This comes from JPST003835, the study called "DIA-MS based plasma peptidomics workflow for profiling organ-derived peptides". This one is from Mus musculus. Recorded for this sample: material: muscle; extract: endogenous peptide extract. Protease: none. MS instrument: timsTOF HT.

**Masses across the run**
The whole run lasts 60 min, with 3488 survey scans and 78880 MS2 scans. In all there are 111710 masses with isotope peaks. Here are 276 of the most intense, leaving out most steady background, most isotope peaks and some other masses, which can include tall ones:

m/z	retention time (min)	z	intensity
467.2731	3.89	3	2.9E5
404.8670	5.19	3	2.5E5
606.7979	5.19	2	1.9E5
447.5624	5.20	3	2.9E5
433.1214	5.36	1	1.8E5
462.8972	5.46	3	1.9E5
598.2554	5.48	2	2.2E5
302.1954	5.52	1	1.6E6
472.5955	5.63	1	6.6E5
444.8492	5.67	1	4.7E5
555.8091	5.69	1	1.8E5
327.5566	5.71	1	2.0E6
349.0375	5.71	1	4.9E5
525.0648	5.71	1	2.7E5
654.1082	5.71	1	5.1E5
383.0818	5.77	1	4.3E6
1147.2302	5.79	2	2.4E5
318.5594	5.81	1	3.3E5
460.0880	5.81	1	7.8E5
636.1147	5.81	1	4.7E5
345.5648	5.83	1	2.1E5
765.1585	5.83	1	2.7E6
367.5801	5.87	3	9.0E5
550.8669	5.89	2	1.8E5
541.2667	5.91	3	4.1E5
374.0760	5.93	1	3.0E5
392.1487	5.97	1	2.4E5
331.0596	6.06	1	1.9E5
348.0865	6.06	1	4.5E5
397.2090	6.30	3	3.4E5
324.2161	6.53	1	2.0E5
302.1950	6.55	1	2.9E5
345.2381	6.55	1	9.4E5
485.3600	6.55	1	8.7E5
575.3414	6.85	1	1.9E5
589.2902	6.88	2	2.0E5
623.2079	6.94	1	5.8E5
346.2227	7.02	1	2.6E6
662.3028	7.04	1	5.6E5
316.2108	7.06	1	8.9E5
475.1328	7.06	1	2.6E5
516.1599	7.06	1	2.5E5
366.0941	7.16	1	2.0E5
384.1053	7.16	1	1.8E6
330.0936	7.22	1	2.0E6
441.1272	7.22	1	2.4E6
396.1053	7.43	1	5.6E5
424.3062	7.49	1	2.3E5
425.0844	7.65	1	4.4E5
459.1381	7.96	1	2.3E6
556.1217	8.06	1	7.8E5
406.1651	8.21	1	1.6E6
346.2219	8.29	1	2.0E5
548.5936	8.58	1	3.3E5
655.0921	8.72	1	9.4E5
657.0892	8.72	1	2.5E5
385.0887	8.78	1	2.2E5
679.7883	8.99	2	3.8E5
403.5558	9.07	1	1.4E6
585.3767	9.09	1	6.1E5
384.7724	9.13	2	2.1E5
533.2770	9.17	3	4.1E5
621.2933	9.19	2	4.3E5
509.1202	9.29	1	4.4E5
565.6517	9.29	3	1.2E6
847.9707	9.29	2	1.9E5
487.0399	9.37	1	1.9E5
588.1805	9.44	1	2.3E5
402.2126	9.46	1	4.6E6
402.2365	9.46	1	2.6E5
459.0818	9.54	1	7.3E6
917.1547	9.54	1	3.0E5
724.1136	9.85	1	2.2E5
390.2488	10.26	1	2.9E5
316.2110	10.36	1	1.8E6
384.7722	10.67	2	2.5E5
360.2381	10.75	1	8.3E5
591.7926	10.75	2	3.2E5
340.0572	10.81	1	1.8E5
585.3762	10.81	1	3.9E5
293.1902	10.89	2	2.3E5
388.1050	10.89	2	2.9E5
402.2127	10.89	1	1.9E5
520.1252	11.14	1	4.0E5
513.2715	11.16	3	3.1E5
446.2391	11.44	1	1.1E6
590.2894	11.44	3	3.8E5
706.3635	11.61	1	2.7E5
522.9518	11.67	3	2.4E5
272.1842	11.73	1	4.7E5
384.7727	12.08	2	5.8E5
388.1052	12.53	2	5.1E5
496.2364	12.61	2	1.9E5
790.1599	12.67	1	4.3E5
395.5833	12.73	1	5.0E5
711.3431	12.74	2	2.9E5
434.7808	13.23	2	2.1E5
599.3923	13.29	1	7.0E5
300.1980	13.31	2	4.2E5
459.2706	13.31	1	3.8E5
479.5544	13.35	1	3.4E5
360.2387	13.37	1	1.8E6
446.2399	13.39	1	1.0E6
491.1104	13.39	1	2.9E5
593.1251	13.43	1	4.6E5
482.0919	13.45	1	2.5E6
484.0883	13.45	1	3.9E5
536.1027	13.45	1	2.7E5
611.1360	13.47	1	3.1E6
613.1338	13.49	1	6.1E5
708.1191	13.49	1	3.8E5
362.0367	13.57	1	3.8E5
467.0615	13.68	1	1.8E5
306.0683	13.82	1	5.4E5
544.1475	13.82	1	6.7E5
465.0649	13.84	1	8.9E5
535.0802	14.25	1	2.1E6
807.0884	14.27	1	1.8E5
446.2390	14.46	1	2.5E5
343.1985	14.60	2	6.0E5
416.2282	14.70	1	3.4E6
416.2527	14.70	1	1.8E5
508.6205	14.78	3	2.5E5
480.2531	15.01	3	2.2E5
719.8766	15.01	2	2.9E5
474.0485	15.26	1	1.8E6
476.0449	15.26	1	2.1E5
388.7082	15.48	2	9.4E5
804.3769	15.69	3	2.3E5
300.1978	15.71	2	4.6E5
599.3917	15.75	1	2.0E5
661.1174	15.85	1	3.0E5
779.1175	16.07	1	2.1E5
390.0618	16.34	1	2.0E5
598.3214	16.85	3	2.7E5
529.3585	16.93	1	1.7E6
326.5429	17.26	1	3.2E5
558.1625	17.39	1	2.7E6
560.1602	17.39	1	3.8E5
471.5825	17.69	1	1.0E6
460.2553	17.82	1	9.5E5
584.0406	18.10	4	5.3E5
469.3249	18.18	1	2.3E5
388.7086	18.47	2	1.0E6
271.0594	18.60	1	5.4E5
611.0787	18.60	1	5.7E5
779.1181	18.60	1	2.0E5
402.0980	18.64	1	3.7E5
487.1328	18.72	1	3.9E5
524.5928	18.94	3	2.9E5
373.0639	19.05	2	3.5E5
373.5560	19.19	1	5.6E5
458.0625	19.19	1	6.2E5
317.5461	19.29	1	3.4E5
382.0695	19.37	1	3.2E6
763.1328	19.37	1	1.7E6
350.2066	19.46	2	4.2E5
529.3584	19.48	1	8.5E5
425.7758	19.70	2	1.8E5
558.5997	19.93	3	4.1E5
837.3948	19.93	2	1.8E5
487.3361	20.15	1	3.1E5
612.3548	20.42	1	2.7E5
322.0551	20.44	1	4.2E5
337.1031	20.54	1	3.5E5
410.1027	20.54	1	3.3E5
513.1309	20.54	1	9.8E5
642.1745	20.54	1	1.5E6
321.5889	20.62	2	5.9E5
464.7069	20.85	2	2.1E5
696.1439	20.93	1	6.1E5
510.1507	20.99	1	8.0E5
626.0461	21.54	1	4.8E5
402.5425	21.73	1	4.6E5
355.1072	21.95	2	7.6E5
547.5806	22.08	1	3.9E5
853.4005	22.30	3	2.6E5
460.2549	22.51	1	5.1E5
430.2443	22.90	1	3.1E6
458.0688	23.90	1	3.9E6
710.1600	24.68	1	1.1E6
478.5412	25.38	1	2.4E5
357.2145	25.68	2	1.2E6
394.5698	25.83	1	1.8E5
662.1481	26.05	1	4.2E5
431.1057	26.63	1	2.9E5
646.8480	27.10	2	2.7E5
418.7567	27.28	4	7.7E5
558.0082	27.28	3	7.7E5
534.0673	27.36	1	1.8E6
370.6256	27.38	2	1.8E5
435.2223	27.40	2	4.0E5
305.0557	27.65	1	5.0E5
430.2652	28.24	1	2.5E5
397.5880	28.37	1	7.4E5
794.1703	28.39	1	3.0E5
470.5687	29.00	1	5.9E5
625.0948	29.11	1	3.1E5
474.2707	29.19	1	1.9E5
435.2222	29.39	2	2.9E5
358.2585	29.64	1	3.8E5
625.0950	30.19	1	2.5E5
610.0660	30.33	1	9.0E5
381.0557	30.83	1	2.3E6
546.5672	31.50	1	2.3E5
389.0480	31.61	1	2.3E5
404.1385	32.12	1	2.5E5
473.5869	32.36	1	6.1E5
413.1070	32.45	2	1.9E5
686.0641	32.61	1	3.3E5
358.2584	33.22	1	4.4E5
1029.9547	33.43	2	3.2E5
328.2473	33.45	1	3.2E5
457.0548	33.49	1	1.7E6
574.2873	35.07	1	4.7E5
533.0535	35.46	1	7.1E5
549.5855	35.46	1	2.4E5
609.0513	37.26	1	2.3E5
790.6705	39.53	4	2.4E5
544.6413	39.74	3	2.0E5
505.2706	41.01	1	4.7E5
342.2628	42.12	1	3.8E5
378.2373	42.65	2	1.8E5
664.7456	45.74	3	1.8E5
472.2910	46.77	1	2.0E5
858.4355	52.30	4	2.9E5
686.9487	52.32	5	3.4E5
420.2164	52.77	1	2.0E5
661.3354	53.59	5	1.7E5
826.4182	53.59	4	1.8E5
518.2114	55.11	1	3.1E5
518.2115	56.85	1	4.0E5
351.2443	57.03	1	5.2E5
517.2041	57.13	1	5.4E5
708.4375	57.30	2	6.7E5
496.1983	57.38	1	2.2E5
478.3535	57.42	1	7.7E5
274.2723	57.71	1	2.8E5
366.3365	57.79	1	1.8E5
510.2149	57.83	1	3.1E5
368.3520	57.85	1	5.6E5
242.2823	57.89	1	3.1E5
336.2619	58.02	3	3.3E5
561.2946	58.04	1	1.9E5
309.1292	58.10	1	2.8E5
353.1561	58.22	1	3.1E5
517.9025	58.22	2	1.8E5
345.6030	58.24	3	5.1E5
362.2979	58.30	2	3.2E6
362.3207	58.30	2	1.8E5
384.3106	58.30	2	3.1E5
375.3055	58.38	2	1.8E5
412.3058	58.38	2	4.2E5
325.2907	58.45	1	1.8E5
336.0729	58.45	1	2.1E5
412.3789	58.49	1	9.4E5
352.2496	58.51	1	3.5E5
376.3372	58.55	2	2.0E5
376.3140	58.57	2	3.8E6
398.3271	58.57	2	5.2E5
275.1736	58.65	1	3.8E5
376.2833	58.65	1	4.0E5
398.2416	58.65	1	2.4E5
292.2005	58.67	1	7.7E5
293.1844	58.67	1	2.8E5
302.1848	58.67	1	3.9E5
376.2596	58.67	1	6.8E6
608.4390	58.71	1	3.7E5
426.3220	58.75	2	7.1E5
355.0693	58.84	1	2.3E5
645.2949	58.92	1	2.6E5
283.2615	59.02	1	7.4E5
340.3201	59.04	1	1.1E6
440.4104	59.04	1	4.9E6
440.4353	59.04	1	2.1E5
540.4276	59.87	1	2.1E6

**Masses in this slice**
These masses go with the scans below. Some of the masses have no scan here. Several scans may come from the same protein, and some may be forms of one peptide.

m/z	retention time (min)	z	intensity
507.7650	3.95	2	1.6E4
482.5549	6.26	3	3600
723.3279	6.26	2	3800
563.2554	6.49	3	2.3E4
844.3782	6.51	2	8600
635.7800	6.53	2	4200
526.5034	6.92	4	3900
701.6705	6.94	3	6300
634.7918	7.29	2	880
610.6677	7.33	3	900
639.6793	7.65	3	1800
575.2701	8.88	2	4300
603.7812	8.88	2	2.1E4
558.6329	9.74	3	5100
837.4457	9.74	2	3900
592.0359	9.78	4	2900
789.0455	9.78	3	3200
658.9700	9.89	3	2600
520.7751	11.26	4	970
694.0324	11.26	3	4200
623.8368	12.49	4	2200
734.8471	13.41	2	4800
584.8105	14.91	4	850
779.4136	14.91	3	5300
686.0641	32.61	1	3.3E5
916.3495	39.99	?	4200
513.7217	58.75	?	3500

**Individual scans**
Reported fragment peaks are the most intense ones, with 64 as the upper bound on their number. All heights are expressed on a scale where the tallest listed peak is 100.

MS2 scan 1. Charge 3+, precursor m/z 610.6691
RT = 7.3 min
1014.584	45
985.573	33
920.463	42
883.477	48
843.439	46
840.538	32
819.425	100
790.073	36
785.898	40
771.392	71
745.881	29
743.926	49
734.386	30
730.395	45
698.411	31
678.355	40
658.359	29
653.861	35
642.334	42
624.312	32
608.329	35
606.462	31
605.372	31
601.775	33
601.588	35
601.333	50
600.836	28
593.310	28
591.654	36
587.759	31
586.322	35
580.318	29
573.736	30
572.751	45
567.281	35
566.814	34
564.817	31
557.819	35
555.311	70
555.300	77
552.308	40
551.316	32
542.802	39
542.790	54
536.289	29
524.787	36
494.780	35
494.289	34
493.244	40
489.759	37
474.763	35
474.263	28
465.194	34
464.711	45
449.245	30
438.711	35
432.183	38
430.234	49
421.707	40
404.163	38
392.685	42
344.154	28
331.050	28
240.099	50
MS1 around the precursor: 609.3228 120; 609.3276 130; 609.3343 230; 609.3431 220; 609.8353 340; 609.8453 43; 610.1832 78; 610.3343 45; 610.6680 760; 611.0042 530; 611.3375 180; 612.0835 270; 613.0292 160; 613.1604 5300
Suggested sequence: RNGQVSQLKSQESQIK
Confidence: fairly high
Source protein: Svs2 protein (Semg1, Q3B802)
Annotated peaks: y8++ at 474.263; b5+ at 555.300; y5-H2O+ at 586.322; b6+ at 642.334; b12++ at 678.355; b14++ at 785.898; y7+ at 819.425; b8+ at 883.477

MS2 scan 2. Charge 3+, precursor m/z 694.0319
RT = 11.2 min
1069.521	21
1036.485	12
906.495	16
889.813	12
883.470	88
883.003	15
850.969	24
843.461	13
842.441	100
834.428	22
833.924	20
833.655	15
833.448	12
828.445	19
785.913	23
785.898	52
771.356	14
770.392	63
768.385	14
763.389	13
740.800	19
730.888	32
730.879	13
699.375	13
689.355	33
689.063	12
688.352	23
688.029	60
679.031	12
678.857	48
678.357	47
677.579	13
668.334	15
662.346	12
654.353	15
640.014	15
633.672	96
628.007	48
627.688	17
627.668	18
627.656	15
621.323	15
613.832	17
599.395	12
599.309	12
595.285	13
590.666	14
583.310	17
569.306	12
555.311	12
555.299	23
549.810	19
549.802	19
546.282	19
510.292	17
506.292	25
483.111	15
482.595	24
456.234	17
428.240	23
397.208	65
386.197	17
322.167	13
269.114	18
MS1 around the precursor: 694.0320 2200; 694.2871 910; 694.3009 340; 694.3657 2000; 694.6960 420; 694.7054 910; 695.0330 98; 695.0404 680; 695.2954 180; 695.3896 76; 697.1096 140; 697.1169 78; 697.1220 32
Compared with scan 1, the neutral mass is about 250.09 Da heavier. The peaks in common include that scan's b5+, b8+, b12++ and b14++. Moved by the same mass, divided by the ion's charge: scan 1's y7+ to 1069.521 (y9+ here), y8++ to 599.309 (y10++ here).
Suggested sequence: RNGQVSQLKSQESQIKSY
Confidence: high
Source protein: Svs2 protein (Semg1, Q3B802)
Annotated peaks: y2+ at 269.114; y3+ at 397.208; a4+ at 428.240; b4+ at 456.234; b9++ at 506.292; y4+ at 510.292; b10++ at 549.802; b5+ at 555.299; y10++ at 599.309; b11++ at 613.832; y5-NH3+ at 621.323; b12++ at 678.357; b12++ isotope at 678.857; precursor-H2O+++ at 688.029; precursor-NH3+++ at 688.352; y13++ at 763.389; b7+ at 770.392; b14++ at 785.898; b15-H2O++ at 833.448; b15-NH3++ at 833.924; b15-NH3++ isotope at 834.428; b15++ at 842.441; b8+ at 883.470; b16++ at 906.495; y9+ at 1069.521

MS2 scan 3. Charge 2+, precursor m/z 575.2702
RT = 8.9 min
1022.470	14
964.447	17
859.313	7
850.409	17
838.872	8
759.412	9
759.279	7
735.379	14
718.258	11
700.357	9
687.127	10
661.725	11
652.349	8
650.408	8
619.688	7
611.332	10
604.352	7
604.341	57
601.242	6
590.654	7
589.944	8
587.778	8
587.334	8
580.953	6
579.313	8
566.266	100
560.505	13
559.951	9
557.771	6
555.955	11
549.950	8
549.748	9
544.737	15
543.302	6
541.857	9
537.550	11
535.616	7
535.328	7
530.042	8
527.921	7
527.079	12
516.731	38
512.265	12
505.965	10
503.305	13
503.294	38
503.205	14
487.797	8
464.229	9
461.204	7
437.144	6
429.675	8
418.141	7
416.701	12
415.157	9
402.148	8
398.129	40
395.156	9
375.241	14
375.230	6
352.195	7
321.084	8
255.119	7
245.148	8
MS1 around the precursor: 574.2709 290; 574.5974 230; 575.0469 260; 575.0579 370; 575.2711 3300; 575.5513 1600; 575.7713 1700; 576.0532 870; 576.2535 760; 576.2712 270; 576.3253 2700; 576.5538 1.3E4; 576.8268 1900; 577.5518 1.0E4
Suggested sequence: QGGGDMTQTRV
Confidence: high
Source protein: Svs2 protein (Semg1, Q3B802)
Annotated peaks: y3+ at 375.230; b5-NH3+ at 398.129; b5+ at 415.157; y7-H2O++ at 416.701; y4+ at 503.294; b10++ at 516.731; precursor-H2O++ at 566.266; y5+ at 604.341; y6+ at 735.379; y7+ at 850.409; b9-NH3+ at 859.313; y9+ at 964.447

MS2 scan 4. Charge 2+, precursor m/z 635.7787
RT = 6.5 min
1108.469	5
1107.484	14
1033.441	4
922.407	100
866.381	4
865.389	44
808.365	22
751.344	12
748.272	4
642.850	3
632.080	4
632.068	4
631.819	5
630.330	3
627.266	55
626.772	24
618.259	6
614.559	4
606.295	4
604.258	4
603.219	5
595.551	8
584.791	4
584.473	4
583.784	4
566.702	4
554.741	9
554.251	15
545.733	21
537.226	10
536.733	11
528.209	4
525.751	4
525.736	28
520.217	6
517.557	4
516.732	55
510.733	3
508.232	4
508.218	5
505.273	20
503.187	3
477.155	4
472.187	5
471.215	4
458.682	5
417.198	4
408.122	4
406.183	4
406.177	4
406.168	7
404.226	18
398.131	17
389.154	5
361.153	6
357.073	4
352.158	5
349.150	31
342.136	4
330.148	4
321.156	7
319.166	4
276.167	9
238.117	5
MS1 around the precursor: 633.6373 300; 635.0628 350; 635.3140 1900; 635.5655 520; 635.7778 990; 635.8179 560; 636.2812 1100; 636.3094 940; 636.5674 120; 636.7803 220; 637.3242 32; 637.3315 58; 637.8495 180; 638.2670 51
Suggested sequence: YGQGGGDMTQTR
Confidence: high
Source protein: Svs2 protein (Semg1, Q3B802)
Annotated peaks: y2+ at 276.167; a3+ at 321.156; b3+ at 349.150; int(MTQ) at 361.153; y3+ at 404.226; b4+ at 406.168; b6-NH3+ at 503.187; y4+ at 505.273; y10-H2O++ at 516.732; b6+ at 520.217; y10++ at 525.736; y11-NH3++ at 545.733; y11++ at 554.251; precursor-H2O++ at 626.772; precursor-NH3++ at 627.266; b8-H2O+ at 748.272; y6+ at 751.344; y7+ at 808.365; y8+ at 865.389; y9+ at 922.407; y10-NH3+ at 1033.441; y11+ at 1107.484

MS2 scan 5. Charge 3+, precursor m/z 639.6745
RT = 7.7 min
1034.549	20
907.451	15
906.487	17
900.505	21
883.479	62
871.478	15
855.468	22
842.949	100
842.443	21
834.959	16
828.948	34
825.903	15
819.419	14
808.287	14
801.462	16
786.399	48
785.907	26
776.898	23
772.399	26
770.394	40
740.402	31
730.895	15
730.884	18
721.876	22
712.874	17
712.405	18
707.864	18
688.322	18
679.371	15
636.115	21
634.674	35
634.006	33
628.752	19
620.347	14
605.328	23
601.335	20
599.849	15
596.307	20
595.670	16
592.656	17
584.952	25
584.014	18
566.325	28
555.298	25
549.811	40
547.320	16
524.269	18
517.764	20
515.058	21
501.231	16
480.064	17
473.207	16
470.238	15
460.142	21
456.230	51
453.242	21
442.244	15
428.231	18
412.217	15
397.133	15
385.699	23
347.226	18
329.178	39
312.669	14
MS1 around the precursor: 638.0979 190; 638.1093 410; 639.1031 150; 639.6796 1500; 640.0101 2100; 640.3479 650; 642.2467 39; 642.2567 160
Compared with scan 1, the neutral mass is about 87.02 Da heavier. The peaks in common include that scan's b5+, b8+ and b14++. Shifted by that mass, divided by the ion's charge: scan 1's b12++ to 721.876 (b13++ here).
Suggested sequence: RNGQVSQLKSQESQIKS
Confidence: high
Source protein: Svs2 protein (Semg1, Q3B802)
Annotated peaks: b6-H2O++ at 312.669; y3+ at 347.226; b7++ at 385.699; b8++ at 442.244; b4+ at 456.230; b10++ at 549.811; b5+ at 555.298; b11-NH3++ at 605.328; precursor-NH3+++ at 634.006; b13-H2O++ at 712.874; b13++ at 721.876; b7+ at 770.394; b14-H2O++ at 776.898; b14++ at 785.907; y7+ at 819.419; b15++ at 842.443; b8+ at 883.479; b16++ at 906.487; y9+ at 1034.549

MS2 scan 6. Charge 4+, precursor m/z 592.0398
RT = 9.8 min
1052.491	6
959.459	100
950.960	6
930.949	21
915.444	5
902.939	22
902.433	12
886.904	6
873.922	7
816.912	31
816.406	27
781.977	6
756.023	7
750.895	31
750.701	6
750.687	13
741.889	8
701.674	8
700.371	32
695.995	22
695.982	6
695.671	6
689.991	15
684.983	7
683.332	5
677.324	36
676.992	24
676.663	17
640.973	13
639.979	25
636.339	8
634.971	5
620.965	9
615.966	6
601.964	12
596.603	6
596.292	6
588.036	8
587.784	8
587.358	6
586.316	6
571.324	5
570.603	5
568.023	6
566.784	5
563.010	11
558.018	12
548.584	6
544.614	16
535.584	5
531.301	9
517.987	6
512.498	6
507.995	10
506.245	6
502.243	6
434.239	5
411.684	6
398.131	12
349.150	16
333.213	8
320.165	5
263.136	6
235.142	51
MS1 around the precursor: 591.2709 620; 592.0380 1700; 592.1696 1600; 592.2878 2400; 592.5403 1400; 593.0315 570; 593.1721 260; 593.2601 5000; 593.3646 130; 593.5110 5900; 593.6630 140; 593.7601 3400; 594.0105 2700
Suggested sequence: VYGQGGGDMTQTRVSQEHTSVK
Confidence: high
Source protein: Svs2 protein (Semg1, Q3B802)
Annotated peaks: a2+ at 235.142; b2+ at 263.136; b3+ at 320.165; y3+ at 333.213; int(YGQ) at 349.150; y14+++ at 544.614; y5+ at 571.324; precursor-NH3++++ at 587.784; precursor-NH3++++ isotope at 588.036; y16+++ at 601.964; y17+++ at 620.965; y11++ at 636.339; y18+++ at 639.979; y6-NH3+ at 683.332; y6+ at 700.371; y20+++ at 701.674; y13-H2O++ at 741.889; y13++ at 750.895; y21+++ at 756.023; y14++ at 816.406; y14++ isotope at 816.912; y15++ at 873.922; y16++ at 902.433; y16++ isotope at 902.939; y8+ at 915.444; y17++ at 930.949; y18-NH3++ at 950.960; y18++ at 959.459

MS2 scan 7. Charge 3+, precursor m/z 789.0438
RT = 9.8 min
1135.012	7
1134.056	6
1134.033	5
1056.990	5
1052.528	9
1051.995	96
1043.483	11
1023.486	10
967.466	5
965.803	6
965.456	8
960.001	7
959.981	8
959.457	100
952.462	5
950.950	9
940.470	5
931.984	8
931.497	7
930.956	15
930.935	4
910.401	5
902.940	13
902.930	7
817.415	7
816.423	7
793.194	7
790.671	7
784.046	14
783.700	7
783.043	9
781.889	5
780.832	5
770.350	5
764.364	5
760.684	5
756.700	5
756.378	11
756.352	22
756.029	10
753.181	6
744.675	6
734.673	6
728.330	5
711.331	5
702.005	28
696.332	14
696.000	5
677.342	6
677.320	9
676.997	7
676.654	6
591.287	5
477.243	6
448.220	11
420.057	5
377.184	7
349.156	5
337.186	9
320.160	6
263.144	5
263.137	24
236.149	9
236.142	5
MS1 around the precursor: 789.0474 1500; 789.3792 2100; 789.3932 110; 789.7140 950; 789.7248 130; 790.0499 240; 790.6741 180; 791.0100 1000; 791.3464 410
The same neutral mass as scan 6, in a different charge state and at about the same time. The peaks in common include scan 6's b2+, b3+, y14++, y17++ and y18++.
Suggested sequence: VYGQGGGDMTQTRVSQEHTSVK
Confidence: low
Source protein: Svs2 protein (Semg1, Q3B802), if the peptide is right
Annotated peaks: b2+ at 263.137; b3+ at 320.160; b4+ at 448.220; precursor-H2O+++ at 783.043; y14++ at 816.423; y17++ at 930.956; y18-NH3++ at 950.950; y18++ at 959.457; y19++ at 1023.486; y20-NH3++ at 1043.483; y20++ at 1051.995

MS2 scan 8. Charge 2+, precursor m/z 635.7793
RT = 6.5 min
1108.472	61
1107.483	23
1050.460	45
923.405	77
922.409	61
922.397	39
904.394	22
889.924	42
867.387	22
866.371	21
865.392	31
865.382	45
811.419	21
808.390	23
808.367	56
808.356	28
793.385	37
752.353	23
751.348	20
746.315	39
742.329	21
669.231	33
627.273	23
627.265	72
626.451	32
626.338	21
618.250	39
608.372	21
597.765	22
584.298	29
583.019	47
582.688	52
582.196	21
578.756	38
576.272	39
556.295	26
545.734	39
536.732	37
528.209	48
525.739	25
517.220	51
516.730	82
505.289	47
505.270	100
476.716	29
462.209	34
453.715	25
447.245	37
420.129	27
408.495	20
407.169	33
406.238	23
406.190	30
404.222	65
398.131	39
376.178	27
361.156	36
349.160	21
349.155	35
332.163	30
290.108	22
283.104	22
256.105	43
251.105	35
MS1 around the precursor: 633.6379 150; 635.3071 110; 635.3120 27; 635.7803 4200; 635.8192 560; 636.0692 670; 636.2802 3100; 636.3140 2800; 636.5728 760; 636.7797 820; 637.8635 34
The same precursor as scan 4 and at about the same time. Shared peaks include scan 4's y3+, y4+, y6+, y7+, y8+, y9+, y10++ and y11+.
Suggested sequence: YGQGGGDMTQTR
Confidence: high
Source protein: Svs2 protein (Semg1, Q3B802)
Annotated peaks: b3+ at 349.155; int(MTQ) at 361.156; y6++ at 376.178; y3+ at 404.222; y4+ at 505.270; y10-H2O++ at 516.730; y10-NH3++ at 517.220; y10++ at 525.739; y11-NH3++ at 545.734; precursor-NH3++ at 627.265; y6+ at 751.348; y7+ at 808.367; y8+ at 865.382; y9-H2O+ at 904.394; y9+ at 922.409; y10+ at 1050.460; y11+ at 1107.483

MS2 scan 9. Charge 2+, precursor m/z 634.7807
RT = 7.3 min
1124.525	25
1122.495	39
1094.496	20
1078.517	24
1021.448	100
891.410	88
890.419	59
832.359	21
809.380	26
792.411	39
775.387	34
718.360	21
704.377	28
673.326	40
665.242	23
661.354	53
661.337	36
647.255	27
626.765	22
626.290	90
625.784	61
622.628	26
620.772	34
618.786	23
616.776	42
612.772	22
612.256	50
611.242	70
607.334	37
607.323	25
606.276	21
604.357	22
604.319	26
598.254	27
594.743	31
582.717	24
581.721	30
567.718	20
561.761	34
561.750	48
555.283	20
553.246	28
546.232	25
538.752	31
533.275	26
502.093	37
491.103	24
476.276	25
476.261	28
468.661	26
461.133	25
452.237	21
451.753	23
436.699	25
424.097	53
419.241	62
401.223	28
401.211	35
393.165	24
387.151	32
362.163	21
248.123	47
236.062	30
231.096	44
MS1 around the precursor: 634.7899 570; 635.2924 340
Suggested sequence: RVYGQGGGDMTQ
Confidence: fairly high
Source protein: Svs2 protein (Semg1, Q3B802)
Annotated peaks: y2-NH3+ at 231.096; y2+ at 248.123; b3-H2O+ at 401.223; b3+ at 419.241; b9-H2O++ at 436.699; b4+ at 476.261; b11-NH3++ at 553.246; b11++ at 561.750; b5+ at 604.319; precursor-H2O++ at 625.784; precursor-H2O++ isotope at 626.290; b6+ at 661.337; b7+ at 718.360; b8+ at 775.387; b9+ at 890.419; b10+ at 1021.448; a11+ at 1094.496; b11+ at 1122.495

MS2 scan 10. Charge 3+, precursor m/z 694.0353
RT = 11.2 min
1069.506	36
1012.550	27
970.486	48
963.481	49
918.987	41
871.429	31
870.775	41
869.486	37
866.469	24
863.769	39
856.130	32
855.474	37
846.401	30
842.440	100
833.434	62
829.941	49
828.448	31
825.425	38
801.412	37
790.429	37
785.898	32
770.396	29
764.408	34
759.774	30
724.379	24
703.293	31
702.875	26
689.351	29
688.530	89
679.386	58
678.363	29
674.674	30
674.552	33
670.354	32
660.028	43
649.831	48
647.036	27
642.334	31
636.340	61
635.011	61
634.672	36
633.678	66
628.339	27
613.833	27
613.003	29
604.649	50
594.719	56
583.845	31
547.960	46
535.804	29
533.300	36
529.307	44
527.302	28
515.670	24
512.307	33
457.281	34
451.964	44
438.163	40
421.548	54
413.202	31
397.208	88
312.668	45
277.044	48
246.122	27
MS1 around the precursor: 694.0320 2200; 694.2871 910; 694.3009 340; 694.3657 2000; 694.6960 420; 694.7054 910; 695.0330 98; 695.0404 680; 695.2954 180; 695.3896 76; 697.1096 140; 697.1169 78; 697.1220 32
The same precursor as scan 2 and at about the same time. The peaks in common include scan 2's b7+, b11++, b12++, b14++, b15++, y3+ and y9+.
Suggested sequence: RNGQVSQLKSQESQIKSY
Confidence: fairly high
Source protein: Svs2 protein (Semg1, Q3B802)
Annotated peaks: b6-H2O++ at 312.668; y3+ at 397.208; b11++ at 613.833; b6+ at 642.334; b12++ at 678.363; b7+ at 770.396; b14++ at 785.898; b15-H2O++ at 833.434; b15++ at 842.440; y9+ at 1069.506

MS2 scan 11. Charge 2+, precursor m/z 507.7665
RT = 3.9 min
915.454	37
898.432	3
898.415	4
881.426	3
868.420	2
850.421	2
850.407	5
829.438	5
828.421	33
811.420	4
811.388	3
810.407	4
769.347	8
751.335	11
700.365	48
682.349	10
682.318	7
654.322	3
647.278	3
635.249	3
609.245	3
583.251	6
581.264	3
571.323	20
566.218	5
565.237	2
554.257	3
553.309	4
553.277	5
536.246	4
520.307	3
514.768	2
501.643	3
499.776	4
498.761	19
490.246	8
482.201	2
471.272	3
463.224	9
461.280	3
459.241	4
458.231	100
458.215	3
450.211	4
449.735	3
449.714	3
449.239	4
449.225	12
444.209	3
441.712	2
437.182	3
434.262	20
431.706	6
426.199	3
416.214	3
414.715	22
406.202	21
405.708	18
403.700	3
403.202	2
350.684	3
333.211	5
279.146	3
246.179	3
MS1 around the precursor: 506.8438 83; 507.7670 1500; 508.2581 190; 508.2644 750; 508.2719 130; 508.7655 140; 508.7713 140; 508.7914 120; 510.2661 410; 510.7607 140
Relative to scan 6, the neutral mass is about 1350.61 Da lighter. Shared peaks include that scan's y3+, y5+, y6+ and y8+.
Suggested sequence: VSQEHTSVK
Confidence: high
Source protein: Svs2 protein (Semg1, Q3B802)
Annotated peaks: y2+ at 246.179; y3+ at 333.211; y6++ at 350.684; y7-H2O++ at 405.708; y7-NH3++ at 406.202; y7++ at 414.715; a4+ at 416.214; b4-H2O+ at 426.199; y4+ at 434.262; b4+ at 444.209; y8-H2O++ at 449.225; y8-NH3++ at 449.714; y8++ at 458.231; int(SQEH) at 482.201; precursor-H2O++ at 498.761; a5+ at 553.277; y5-H2O+ at 553.309; y5+ at 571.323; b5+ at 581.264; a6+ at 654.322; b6+ at 682.318; y6-H2O+ at 682.349; y6+ at 700.365; b7-H2O+ at 751.335; b7+ at 769.347; y7-H2O+ at 810.407; y7-NH3+ at 811.388; y7+ at 828.421; b8-H2O+ at 850.407; b8+ at 868.420; y8-NH3+ at 898.432; y8+ at 915.454

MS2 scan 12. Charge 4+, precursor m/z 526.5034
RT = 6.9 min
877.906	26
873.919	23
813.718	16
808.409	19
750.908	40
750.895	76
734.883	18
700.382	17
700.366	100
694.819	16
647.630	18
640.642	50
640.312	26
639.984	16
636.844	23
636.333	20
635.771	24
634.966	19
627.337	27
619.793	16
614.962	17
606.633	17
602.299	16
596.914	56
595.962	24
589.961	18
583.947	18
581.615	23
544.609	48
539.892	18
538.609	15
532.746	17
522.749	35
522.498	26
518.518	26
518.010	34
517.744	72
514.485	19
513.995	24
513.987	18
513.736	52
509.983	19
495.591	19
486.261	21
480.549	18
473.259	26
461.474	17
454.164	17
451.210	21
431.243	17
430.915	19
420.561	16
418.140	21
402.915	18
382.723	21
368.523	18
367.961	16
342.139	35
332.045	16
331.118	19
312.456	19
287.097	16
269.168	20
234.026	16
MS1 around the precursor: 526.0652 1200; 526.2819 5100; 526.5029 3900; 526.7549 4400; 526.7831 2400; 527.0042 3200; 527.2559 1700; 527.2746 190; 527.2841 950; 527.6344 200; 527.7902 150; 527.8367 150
Relative to scan 6, this peptide measures about 262.15 Da lighter. The peaks in common include that scan's y6+, y11++, y13++, y14+++, y15++ and y18+++.
Suggested sequence: GQGGGDMTQTRVSQEHTSVK
Confidence: fairly high
Source protein: Svs2 protein (Semg1, Q3B802)
Annotated peaks: b6-H2O+ at 454.164; y14+++ at 544.609; y11-H2O++ at 627.337; y11++ at 636.333; y18+++ at 639.984; y18+++ isotope at 640.312; y18+++ 2nd isotope at 640.642; y6+ at 700.366; y13++ at 750.895; y15++ at 873.919

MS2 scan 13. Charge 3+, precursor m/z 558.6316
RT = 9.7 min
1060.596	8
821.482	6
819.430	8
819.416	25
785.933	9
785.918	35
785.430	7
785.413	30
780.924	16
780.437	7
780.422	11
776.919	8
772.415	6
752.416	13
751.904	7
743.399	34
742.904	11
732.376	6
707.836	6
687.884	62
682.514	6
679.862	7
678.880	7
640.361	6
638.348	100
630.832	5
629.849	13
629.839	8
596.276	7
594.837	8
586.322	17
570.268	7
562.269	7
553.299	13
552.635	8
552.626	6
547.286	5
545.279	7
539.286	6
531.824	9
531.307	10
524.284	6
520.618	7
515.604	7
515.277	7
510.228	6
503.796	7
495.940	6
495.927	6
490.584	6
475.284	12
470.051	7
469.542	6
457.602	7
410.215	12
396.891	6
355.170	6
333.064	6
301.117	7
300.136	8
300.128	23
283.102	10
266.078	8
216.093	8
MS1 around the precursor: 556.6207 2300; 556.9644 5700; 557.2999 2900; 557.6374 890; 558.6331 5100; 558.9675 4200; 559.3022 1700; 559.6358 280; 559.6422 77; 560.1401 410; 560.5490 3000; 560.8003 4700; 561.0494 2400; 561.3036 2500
Suggested sequence: NGQVSQLKSQESQIK
Confidence: high
Source protein: Svs2 protein (Semg1, Q3B802)
Annotated peaks: b3-NH3+ at 283.102; b3+ at 300.128; y7++ at 410.215; y4+ at 475.284; y14+++ at 520.618; precursor-H2O+++ at 552.626; y5-H2O+ at 586.322; y10++ at 594.837; b6-H2O+ at 596.276; y11-NH3++ at 629.839; y11++ at 638.348; y12-H2O++ at 678.880; y12++ at 687.884; b13++ at 707.836; y6+ at 732.376; y13-H2O++ at 742.904; y13-NH3++ at 743.399; y13++ at 751.904; y14++ at 780.422; y14++ isotope at 780.924; y7+ at 819.416; y9+ at 1060.596

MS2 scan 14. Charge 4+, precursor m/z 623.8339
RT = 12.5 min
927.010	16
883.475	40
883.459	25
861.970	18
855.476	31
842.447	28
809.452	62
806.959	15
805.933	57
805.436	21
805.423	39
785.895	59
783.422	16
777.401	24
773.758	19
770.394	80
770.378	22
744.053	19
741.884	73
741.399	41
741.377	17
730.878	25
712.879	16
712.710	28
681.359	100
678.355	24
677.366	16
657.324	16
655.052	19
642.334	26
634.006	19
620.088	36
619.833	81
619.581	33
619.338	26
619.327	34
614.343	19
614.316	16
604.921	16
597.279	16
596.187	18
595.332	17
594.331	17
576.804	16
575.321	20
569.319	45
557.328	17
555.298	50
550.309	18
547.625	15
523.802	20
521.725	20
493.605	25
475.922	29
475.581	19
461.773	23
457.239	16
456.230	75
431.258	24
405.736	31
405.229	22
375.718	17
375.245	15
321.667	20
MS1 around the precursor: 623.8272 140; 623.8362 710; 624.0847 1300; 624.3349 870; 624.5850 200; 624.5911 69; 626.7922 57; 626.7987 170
Compared with scan 10, the neutral mass is about 412.22 Da heavier. Shared peaks include scan 10's b6+, b7+, b12++, b14++ and b15++.
Suggested sequence: RNGQVSQLKSQESQIKSYGQVK
Confidence: high
Source protein: Svs2 protein (Semg1, Q3B802)
Annotated peaks: b6++ at 321.667; y7++ at 405.229; y4+ at 431.258; b4+ at 456.230; y8++ at 461.773; b5+ at 555.298; y10++ at 569.319; y5+ at 594.331; precursor-H2O++++ at 619.338; precursor-NH3++++ at 619.581; precursor-NH3++++ isotope at 619.833; precursor-NH3++++ 2nd isotope at 620.088; b6+ at 642.334; b12++ at 678.355; y6+ at 681.359; b13-H2O++ at 712.879; y13++ at 741.377; y20+++ at 741.399; b7+ at 770.394; b14-NH3++ at 777.401; b14++ at 785.895; y14++ at 805.436; y7+ at 809.452; b15++ at 842.447; a8+ at 855.476; y15++ at 861.970; b8+ at 883.475

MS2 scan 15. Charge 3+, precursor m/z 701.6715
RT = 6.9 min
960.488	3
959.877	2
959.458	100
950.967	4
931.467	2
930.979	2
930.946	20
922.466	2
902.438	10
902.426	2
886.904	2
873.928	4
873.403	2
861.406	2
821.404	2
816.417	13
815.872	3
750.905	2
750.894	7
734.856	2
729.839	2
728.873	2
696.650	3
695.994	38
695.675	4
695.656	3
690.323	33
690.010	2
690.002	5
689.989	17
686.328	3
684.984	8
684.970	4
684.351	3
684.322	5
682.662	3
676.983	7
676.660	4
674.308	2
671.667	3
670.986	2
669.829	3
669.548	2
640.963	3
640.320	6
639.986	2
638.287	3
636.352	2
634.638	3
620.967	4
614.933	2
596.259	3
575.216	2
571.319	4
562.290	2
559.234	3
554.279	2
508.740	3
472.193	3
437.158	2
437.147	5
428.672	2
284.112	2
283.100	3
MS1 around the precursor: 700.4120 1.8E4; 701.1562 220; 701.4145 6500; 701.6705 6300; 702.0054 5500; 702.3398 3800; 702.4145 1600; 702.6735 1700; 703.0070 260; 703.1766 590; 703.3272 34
Relative to scan 6, this peptide measures about 262.14 Da lighter. Shared peaks include that scan's y5+, y13++, y14++, y15++, y16++, y17++, y17+++ and y18++.
Suggested sequence: GQGGGDMTQTRVSQEHTSVK
Confidence: fairly high
Source protein: Svs2 protein (Semg1, Q3B802)
Annotated peaks: b4-NH3+ at 283.100; y5+ at 571.319; y17+++ at 620.967; b13++ at 638.287; y19+++ at 682.662; precursor-H2O+++ at 695.656; precursor-NH3+++ at 695.994; y13++ at 750.894; y14++ at 816.417; y15++ at 873.928; y16++ at 902.438; y17++ at 930.946; y18++ at 959.458

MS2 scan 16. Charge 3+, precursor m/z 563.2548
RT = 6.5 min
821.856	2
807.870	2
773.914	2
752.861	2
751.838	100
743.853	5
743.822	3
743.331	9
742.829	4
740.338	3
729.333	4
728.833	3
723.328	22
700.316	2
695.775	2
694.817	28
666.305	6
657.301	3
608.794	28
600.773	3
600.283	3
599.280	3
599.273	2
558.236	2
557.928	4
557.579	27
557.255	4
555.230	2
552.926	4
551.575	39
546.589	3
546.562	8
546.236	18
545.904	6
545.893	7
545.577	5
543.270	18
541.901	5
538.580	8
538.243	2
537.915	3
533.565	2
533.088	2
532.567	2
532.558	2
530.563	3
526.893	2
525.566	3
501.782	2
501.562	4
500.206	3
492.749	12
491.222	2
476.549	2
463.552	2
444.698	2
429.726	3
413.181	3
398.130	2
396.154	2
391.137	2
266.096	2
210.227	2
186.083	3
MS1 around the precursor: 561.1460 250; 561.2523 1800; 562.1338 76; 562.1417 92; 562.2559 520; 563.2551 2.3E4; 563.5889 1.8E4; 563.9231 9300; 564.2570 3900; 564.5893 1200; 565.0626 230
Against scan 12, this peptide measures about 415.24 Da lighter. Moved by the same mass, divided by the ion's charge: scan 12's y13++ to 543.270 (y9++ here), y15++ to 666.305 (y11++ here), y18+++ to 501.562 (y14+++ here).
Suggested sequence: GQGGGDMTQTRVSQEH
Confidence: high
Source protein: Svs2 protein (Semg1, Q3B802)
Annotated peaks: y3-NH3+ at 396.154; y3+ at 413.181; y8++ at 492.749; y4+ at 500.206; y14+++ at 501.562; y9++ at 543.270; precursor-H2O+++ at 557.255; precursor-NH3+++ at 557.579; y5+ at 599.280; y10-NH3++ at 600.283; y10++ at 608.794; y11-H2O++ at 657.301; y11++ at 666.305; y12++ at 694.817; y13++ at 723.328; y14-H2O++ at 742.829; y14-NH3++ at 743.331; y14++ at 751.838

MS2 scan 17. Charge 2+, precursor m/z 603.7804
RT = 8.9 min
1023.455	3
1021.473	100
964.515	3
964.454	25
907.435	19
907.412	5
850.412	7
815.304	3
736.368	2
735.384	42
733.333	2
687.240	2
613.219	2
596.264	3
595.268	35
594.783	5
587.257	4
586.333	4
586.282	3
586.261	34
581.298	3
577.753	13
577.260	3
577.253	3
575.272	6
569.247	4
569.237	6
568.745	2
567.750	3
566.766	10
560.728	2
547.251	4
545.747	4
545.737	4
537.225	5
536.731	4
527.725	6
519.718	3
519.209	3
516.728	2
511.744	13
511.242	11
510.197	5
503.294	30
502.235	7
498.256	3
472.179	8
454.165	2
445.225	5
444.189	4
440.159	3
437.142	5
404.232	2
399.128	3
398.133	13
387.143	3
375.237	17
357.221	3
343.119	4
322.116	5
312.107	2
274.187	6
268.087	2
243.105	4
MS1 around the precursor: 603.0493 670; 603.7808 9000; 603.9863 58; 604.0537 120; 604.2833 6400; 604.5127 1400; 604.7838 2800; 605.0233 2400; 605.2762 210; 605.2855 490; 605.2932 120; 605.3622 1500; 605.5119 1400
Relative to scan 3, the neutral mass is about 57.02 Da heavier. Shared peaks include scan 3's y3+, y4+, y6+, y7+ and y9+. Moved by the same mass: scan 3's b5+ to 472.179 (b6+ here).
Suggested sequence: GQGGGDMTQTRV
Confidence: high
Source protein: Svs2 protein (Semg1, Q3B802)
Annotated peaks: b3+ at 243.105; y2+ at 274.187; y3-H2O+ at 357.221; y3+ at 375.237; b6-H2O+ at 454.165; b6+ at 472.179; y10-H2O++ at 502.235; y4+ at 503.294; y10++ at 511.242; y10++ isotope at 511.744; b11-NH3++ at 536.731; y11-NH3++ at 566.766; y11++ at 575.272; y5-H2O+ at 586.333; precursor-H2O++ at 594.783; precursor-NH3++ at 595.268; b8-NH3+ at 687.240; y6+ at 735.384; b9-NH3+ at 815.304; y7+ at 850.412; y8+ at 907.435; y9+ at 964.454; y10+ at 1021.473

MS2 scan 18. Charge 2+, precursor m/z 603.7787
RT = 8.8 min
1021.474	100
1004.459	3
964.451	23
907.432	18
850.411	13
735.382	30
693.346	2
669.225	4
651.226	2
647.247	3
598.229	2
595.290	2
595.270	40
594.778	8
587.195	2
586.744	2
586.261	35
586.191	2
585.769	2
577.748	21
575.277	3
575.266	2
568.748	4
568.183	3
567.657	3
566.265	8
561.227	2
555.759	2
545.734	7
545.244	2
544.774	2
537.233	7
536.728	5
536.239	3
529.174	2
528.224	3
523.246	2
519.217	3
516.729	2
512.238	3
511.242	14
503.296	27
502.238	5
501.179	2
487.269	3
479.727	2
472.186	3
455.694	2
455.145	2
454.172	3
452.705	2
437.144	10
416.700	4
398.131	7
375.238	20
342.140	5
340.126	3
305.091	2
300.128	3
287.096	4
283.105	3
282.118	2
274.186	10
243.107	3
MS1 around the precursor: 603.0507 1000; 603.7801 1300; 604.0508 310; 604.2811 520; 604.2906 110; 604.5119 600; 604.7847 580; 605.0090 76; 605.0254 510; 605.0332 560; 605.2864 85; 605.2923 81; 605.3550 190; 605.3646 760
The same precursor as scan 17 and at about the same time. The peaks in common include scan 17's y4+, y6+, y7+, y8+, y9+, y10+, y10++ and y11++.
Suggested sequence: GQGGGDMTQTRV
Confidence: high
Source protein: Svs2 protein (Semg1, Q3B802)
Annotated peaks: b3+ at 243.107; y2+ at 274.186; b4-H2O+ at 282.118; b4-NH3+ at 283.105; b4+ at 300.128; b5-NH3+ at 340.126; y3+ at 375.238; y7-H2O++ at 416.700; b6-H2O+ at 454.172; b6-NH3+ at 455.145; b6+ at 472.186; y10-H2O++ at 502.238; y4+ at 503.296; y10++ at 511.242; b11-H2O++ at 536.239; b11-NH3++ at 536.728; b11-NH3++ isotope at 537.233; b11++ at 545.244; y11-H2O++ at 566.265; y11++ at 575.266; b7-NH3+ at 586.191; precursor-H2O++ at 594.778; precursor-NH3++ at 595.270; y6+ at 735.382; y7+ at 850.411; y8+ at 907.432; y9+ at 964.451; y10-NH3+ at 1004.459; y10+ at 1021.474

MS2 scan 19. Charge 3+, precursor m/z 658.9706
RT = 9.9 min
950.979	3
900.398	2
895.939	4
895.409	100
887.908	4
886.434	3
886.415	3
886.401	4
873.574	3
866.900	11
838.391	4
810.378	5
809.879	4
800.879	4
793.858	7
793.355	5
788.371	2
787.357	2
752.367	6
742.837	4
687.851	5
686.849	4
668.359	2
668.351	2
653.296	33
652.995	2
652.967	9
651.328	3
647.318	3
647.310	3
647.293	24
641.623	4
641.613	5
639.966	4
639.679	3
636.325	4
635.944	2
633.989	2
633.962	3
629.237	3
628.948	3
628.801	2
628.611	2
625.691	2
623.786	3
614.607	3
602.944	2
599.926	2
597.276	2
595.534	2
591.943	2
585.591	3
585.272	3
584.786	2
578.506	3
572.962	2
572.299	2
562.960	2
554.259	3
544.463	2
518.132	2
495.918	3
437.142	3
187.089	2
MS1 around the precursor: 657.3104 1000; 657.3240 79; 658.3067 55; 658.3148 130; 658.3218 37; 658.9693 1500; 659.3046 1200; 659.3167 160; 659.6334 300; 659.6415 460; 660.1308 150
Compared with scan 12, the neutral mass is about 128.09 Da lighter. Moved by the same mass, divided by the ion's charge: scan 12's y11++ to 572.299 (y10++ here), y13++ to 686.849 (y12++ here), y15++ to 809.879 (y14++ here), y18+++ to 597.276 (y17+++ here).
Suggested sequence: GQGGGDMTQTRVSQEHTSV
Confidence: high
Source protein: Svs2 protein (Semg1, Q3B802)
Annotated peaks: y5-H2O+ at 554.259; y10++ at 572.299; y17+++ at 597.276; y11++ at 636.325; y18+++ at 639.966; precursor-H2O+++ at 652.967; precursor-NH3+++ at 653.296; y12++ at 686.849; y13++ at 752.367; y7+ at 787.357; y14-H2O++ at 800.879; y14++ at 809.879; y14++ isotope at 810.378; y15++ at 838.391; y16++ at 866.900; y17-H2O++ at 886.401; y8+ at 886.434; y17++ at 895.409

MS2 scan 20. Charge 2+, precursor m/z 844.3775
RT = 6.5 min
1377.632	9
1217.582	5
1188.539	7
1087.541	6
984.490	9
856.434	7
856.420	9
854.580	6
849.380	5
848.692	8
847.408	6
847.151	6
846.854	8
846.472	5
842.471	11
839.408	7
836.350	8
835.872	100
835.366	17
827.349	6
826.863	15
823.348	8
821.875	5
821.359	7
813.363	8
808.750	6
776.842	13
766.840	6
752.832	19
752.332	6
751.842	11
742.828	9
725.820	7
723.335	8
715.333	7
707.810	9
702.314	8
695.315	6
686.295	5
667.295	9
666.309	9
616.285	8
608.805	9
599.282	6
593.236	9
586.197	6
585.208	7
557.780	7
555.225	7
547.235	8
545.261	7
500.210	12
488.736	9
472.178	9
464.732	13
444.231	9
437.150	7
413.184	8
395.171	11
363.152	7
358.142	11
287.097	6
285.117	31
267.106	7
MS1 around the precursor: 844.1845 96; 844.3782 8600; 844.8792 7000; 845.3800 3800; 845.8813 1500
Same neutral mass as scan 16, in a different charge state and at about the same time. Recurring here: scan 16's y3+, y4+, y5+, y11++, y13++ and y14++.
Suggested sequence: GQGGGDMTQTRVSQEH
Confidence: high
Source protein: Svs2 protein (Semg1, Q3B802)
Annotated peaks: y2-H2O+ at 267.106; y2+ at 285.117; int(GGGD) at 287.097; y3-H2O+ at 395.171; y3+ at 413.184; b6+ at 472.178; y4+ at 500.210; b7-H2O+ at 585.208; b7-NH3+ at 586.197; y5+ at 599.282; y11++ at 666.309; y12-NH3++ at 686.295; b14++ at 702.314; y13++ at 723.335; y14-H2O++ at 742.828; y14++ at 751.842; b15++ at 766.840; precursor-H2O++ at 835.366; precursor-NH3++ at 835.872; y7-NH3+ at 839.408; y7+ at 856.420; y8+ at 984.490; b12+ at 1188.539

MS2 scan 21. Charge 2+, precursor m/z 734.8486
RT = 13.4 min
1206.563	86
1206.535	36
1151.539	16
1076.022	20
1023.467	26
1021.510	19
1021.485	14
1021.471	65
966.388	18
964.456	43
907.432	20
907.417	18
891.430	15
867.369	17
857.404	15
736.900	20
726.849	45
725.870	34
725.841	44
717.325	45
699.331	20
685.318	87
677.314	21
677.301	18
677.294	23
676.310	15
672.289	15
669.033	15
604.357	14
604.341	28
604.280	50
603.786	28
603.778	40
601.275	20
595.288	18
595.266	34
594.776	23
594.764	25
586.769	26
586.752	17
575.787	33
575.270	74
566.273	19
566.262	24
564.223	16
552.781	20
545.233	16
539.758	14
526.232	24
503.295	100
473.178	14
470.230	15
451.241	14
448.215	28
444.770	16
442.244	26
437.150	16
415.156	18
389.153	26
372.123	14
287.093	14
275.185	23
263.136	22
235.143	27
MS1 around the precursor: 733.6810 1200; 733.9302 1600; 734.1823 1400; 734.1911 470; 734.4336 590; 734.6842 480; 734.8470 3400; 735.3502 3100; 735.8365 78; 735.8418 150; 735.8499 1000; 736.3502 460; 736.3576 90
Compared with scan 17, the neutral mass is about 262.14 Da heavier. Shared peaks include that scan's y4+, y8+, y9+, y10+ and y11++.
Suggested sequence: VYGQGGGDMTQTRV
Confidence: high
Source protein: Svs2 protein (Semg1, Q3B802)
Annotated peaks: a2+ at 235.143; b2+ at 263.136; b4+ at 448.215; y4+ at 503.295; b6-NH3+ at 545.233; y11-H2O++ at 566.262; y11++ at 575.270; y12-H2O++ at 594.776; y12-NH3++ at 595.266; b7-H2O+ at 601.275; y12++ at 603.778; y12++ isotope at 604.280; y5+ at 604.341; b13++ at 676.310; y13++ at 685.318; precursor-H2O++ at 725.841; y8+ at 907.432; y9+ at 964.456; b10+ at 966.388; y10+ at 1021.471; y12+ at 1206.563

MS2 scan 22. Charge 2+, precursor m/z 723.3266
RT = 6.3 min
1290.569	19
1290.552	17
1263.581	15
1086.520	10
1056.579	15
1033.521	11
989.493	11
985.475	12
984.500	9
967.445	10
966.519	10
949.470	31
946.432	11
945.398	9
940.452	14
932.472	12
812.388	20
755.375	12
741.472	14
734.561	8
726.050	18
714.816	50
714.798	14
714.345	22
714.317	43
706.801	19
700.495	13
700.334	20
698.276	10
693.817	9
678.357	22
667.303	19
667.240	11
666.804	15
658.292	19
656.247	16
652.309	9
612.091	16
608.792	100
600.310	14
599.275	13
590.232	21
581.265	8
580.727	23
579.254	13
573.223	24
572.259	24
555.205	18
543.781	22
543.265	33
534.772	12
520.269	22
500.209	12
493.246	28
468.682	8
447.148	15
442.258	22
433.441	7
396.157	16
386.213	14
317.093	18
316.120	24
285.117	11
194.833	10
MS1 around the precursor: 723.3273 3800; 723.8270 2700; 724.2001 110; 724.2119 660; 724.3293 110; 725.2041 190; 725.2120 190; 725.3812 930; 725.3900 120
Against scan 20, this peptide measures about 242.10 Da lighter. Shared peaks include scan 20's y2+, y4+, y5+ and y8+. Shifted by that mass, divided by the ion's charge: scan 20's b12+ to 946.432 (b9+ here), b14++ to 581.265 (b11++ here).
Suggested sequence: GGDMTQTRVSQEH
Confidence: high
Source protein: Svs2 protein (Semg1, Q3B802)
Annotated peaks: y2+ at 285.117; int(QTR) at 386.213; y3-NH3+ at 396.157; y4+ at 500.209; y9++ at 543.265; b11-H2O++ at 572.259; b11++ at 581.265; b6+ at 590.232; y5+ at 599.275; y10++ at 608.792; precursor-H2O++ at 714.317; precursor-NH3++ at 714.816; y6+ at 755.375; b9+ at 946.432; y8-NH3+ at 967.445; y8+ at 984.500; b12+ at 1290.569

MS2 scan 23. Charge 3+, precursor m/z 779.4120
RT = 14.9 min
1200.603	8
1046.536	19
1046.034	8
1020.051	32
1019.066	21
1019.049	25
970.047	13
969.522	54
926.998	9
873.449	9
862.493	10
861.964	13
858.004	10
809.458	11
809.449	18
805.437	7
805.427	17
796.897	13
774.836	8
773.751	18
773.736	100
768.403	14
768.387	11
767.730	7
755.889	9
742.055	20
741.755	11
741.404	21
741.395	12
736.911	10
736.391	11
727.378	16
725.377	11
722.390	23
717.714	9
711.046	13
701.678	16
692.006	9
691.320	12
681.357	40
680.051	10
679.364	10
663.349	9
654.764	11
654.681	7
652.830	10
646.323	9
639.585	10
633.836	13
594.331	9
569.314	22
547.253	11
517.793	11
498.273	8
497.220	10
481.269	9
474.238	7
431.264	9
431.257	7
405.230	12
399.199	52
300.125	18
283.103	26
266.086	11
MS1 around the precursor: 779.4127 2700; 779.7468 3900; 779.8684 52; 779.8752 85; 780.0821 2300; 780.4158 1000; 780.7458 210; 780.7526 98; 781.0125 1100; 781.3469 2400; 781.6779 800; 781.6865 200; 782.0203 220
Relative to scan 14, the neutral mass is about 156.09 Da lighter. Shared peaks include scan 14's y5+, y6+, y7+, y7++, y10++, y13++, y14++ and y15++. Moved by the same mass: that scan's b5+ to 399.199 (b4+ here), b8+ to 727.378 (b7+ here).
Suggested sequence: NGQVSQLKSQESQIKSYGQVK
Confidence: high
Source protein: Svs2 protein (Semg1, Q3B802)
Annotated peaks: b3-NH3+ at 283.103; b3+ at 300.125; b4+ at 399.199; y7++ at 405.230; y4+ at 431.264; y10++ at 569.314; y5+ at 594.331; y11++ at 633.836; y6-H2O+ at 663.349; y6+ at 681.357; y19+++ at 722.390; b7+ at 727.378; y13++ at 741.395; b14-NH3++ at 755.889; precursor-NH3+++ at 773.736; y14++ at 805.427; y7+ at 809.449; y15++ at 861.964; y17++ at 969.522; y18++ at 1019.049; b19++ at 1046.034

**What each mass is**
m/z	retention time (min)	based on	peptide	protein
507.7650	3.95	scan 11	VSQEHTSVK	Semg1
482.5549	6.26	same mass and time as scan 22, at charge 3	GGDMTQTRVSQEH	Semg1
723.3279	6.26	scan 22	GGDMTQTRVSQEH	Semg1
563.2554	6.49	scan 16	GQGGGDMTQTRVSQEH	Semg1
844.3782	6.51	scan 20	GQGGGDMTQTRVSQEH	Semg1
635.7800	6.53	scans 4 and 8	YGQGGGDMTQTR	Semg1
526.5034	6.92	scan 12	GQGGGDMTQTRVSQEHTSVK	Semg1
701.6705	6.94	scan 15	GQGGGDMTQTRVSQEHTSVK	Semg1
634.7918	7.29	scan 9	RVYGQGGGDMTQ	Semg1
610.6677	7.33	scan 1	RNGQVSQLKSQESQIK	Semg1
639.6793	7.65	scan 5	RNGQVSQLKSQESQIKS	Semg1
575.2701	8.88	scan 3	QGGGDMTQTRV	Semg1
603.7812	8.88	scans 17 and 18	GQGGGDMTQTRV	Semg1
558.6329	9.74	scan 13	NGQVSQLKSQESQIK	Semg1
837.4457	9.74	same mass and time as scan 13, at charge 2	NGQVSQLKSQESQIK	Semg1
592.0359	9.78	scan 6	VYGQGGGDMTQTRVSQEHTSVK	Semg1
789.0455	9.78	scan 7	VYGQGGGDMTQTRVSQEHTSVK (uncertain)	Semg1, if the peptide is right
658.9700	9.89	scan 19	GQGGGDMTQTRVSQEHTSV	Semg1
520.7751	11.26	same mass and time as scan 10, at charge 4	RNGQVSQLKSQESQIKSY	Semg1
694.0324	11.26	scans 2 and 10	RNGQVSQLKSQESQIKSY	Semg1
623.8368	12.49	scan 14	RNGQVSQLKSQESQIKSYGQVK	Semg1
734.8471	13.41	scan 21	VYGQGGGDMTQTRV	Semg1
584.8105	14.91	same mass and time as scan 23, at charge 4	NGQVSQLKSQESQIKSYGQVK	Semg1
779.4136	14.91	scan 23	NGQVSQLKSQESQIKSYGQVK	Semg1
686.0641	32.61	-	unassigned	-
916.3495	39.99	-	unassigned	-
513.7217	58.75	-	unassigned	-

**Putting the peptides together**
- Scans 1, 2, 3, 4, 5, 6, 8, 9, 10, 11, 12, 13, 14, 15, 16, 17, 18, 19, 20, 21, 22 and 23: 17 peptides of Svs2 protein (Semg1, Q3B802). These scans cover residues 70-92 and 98-119 of its 409 residues. Scan 7 may belong here too.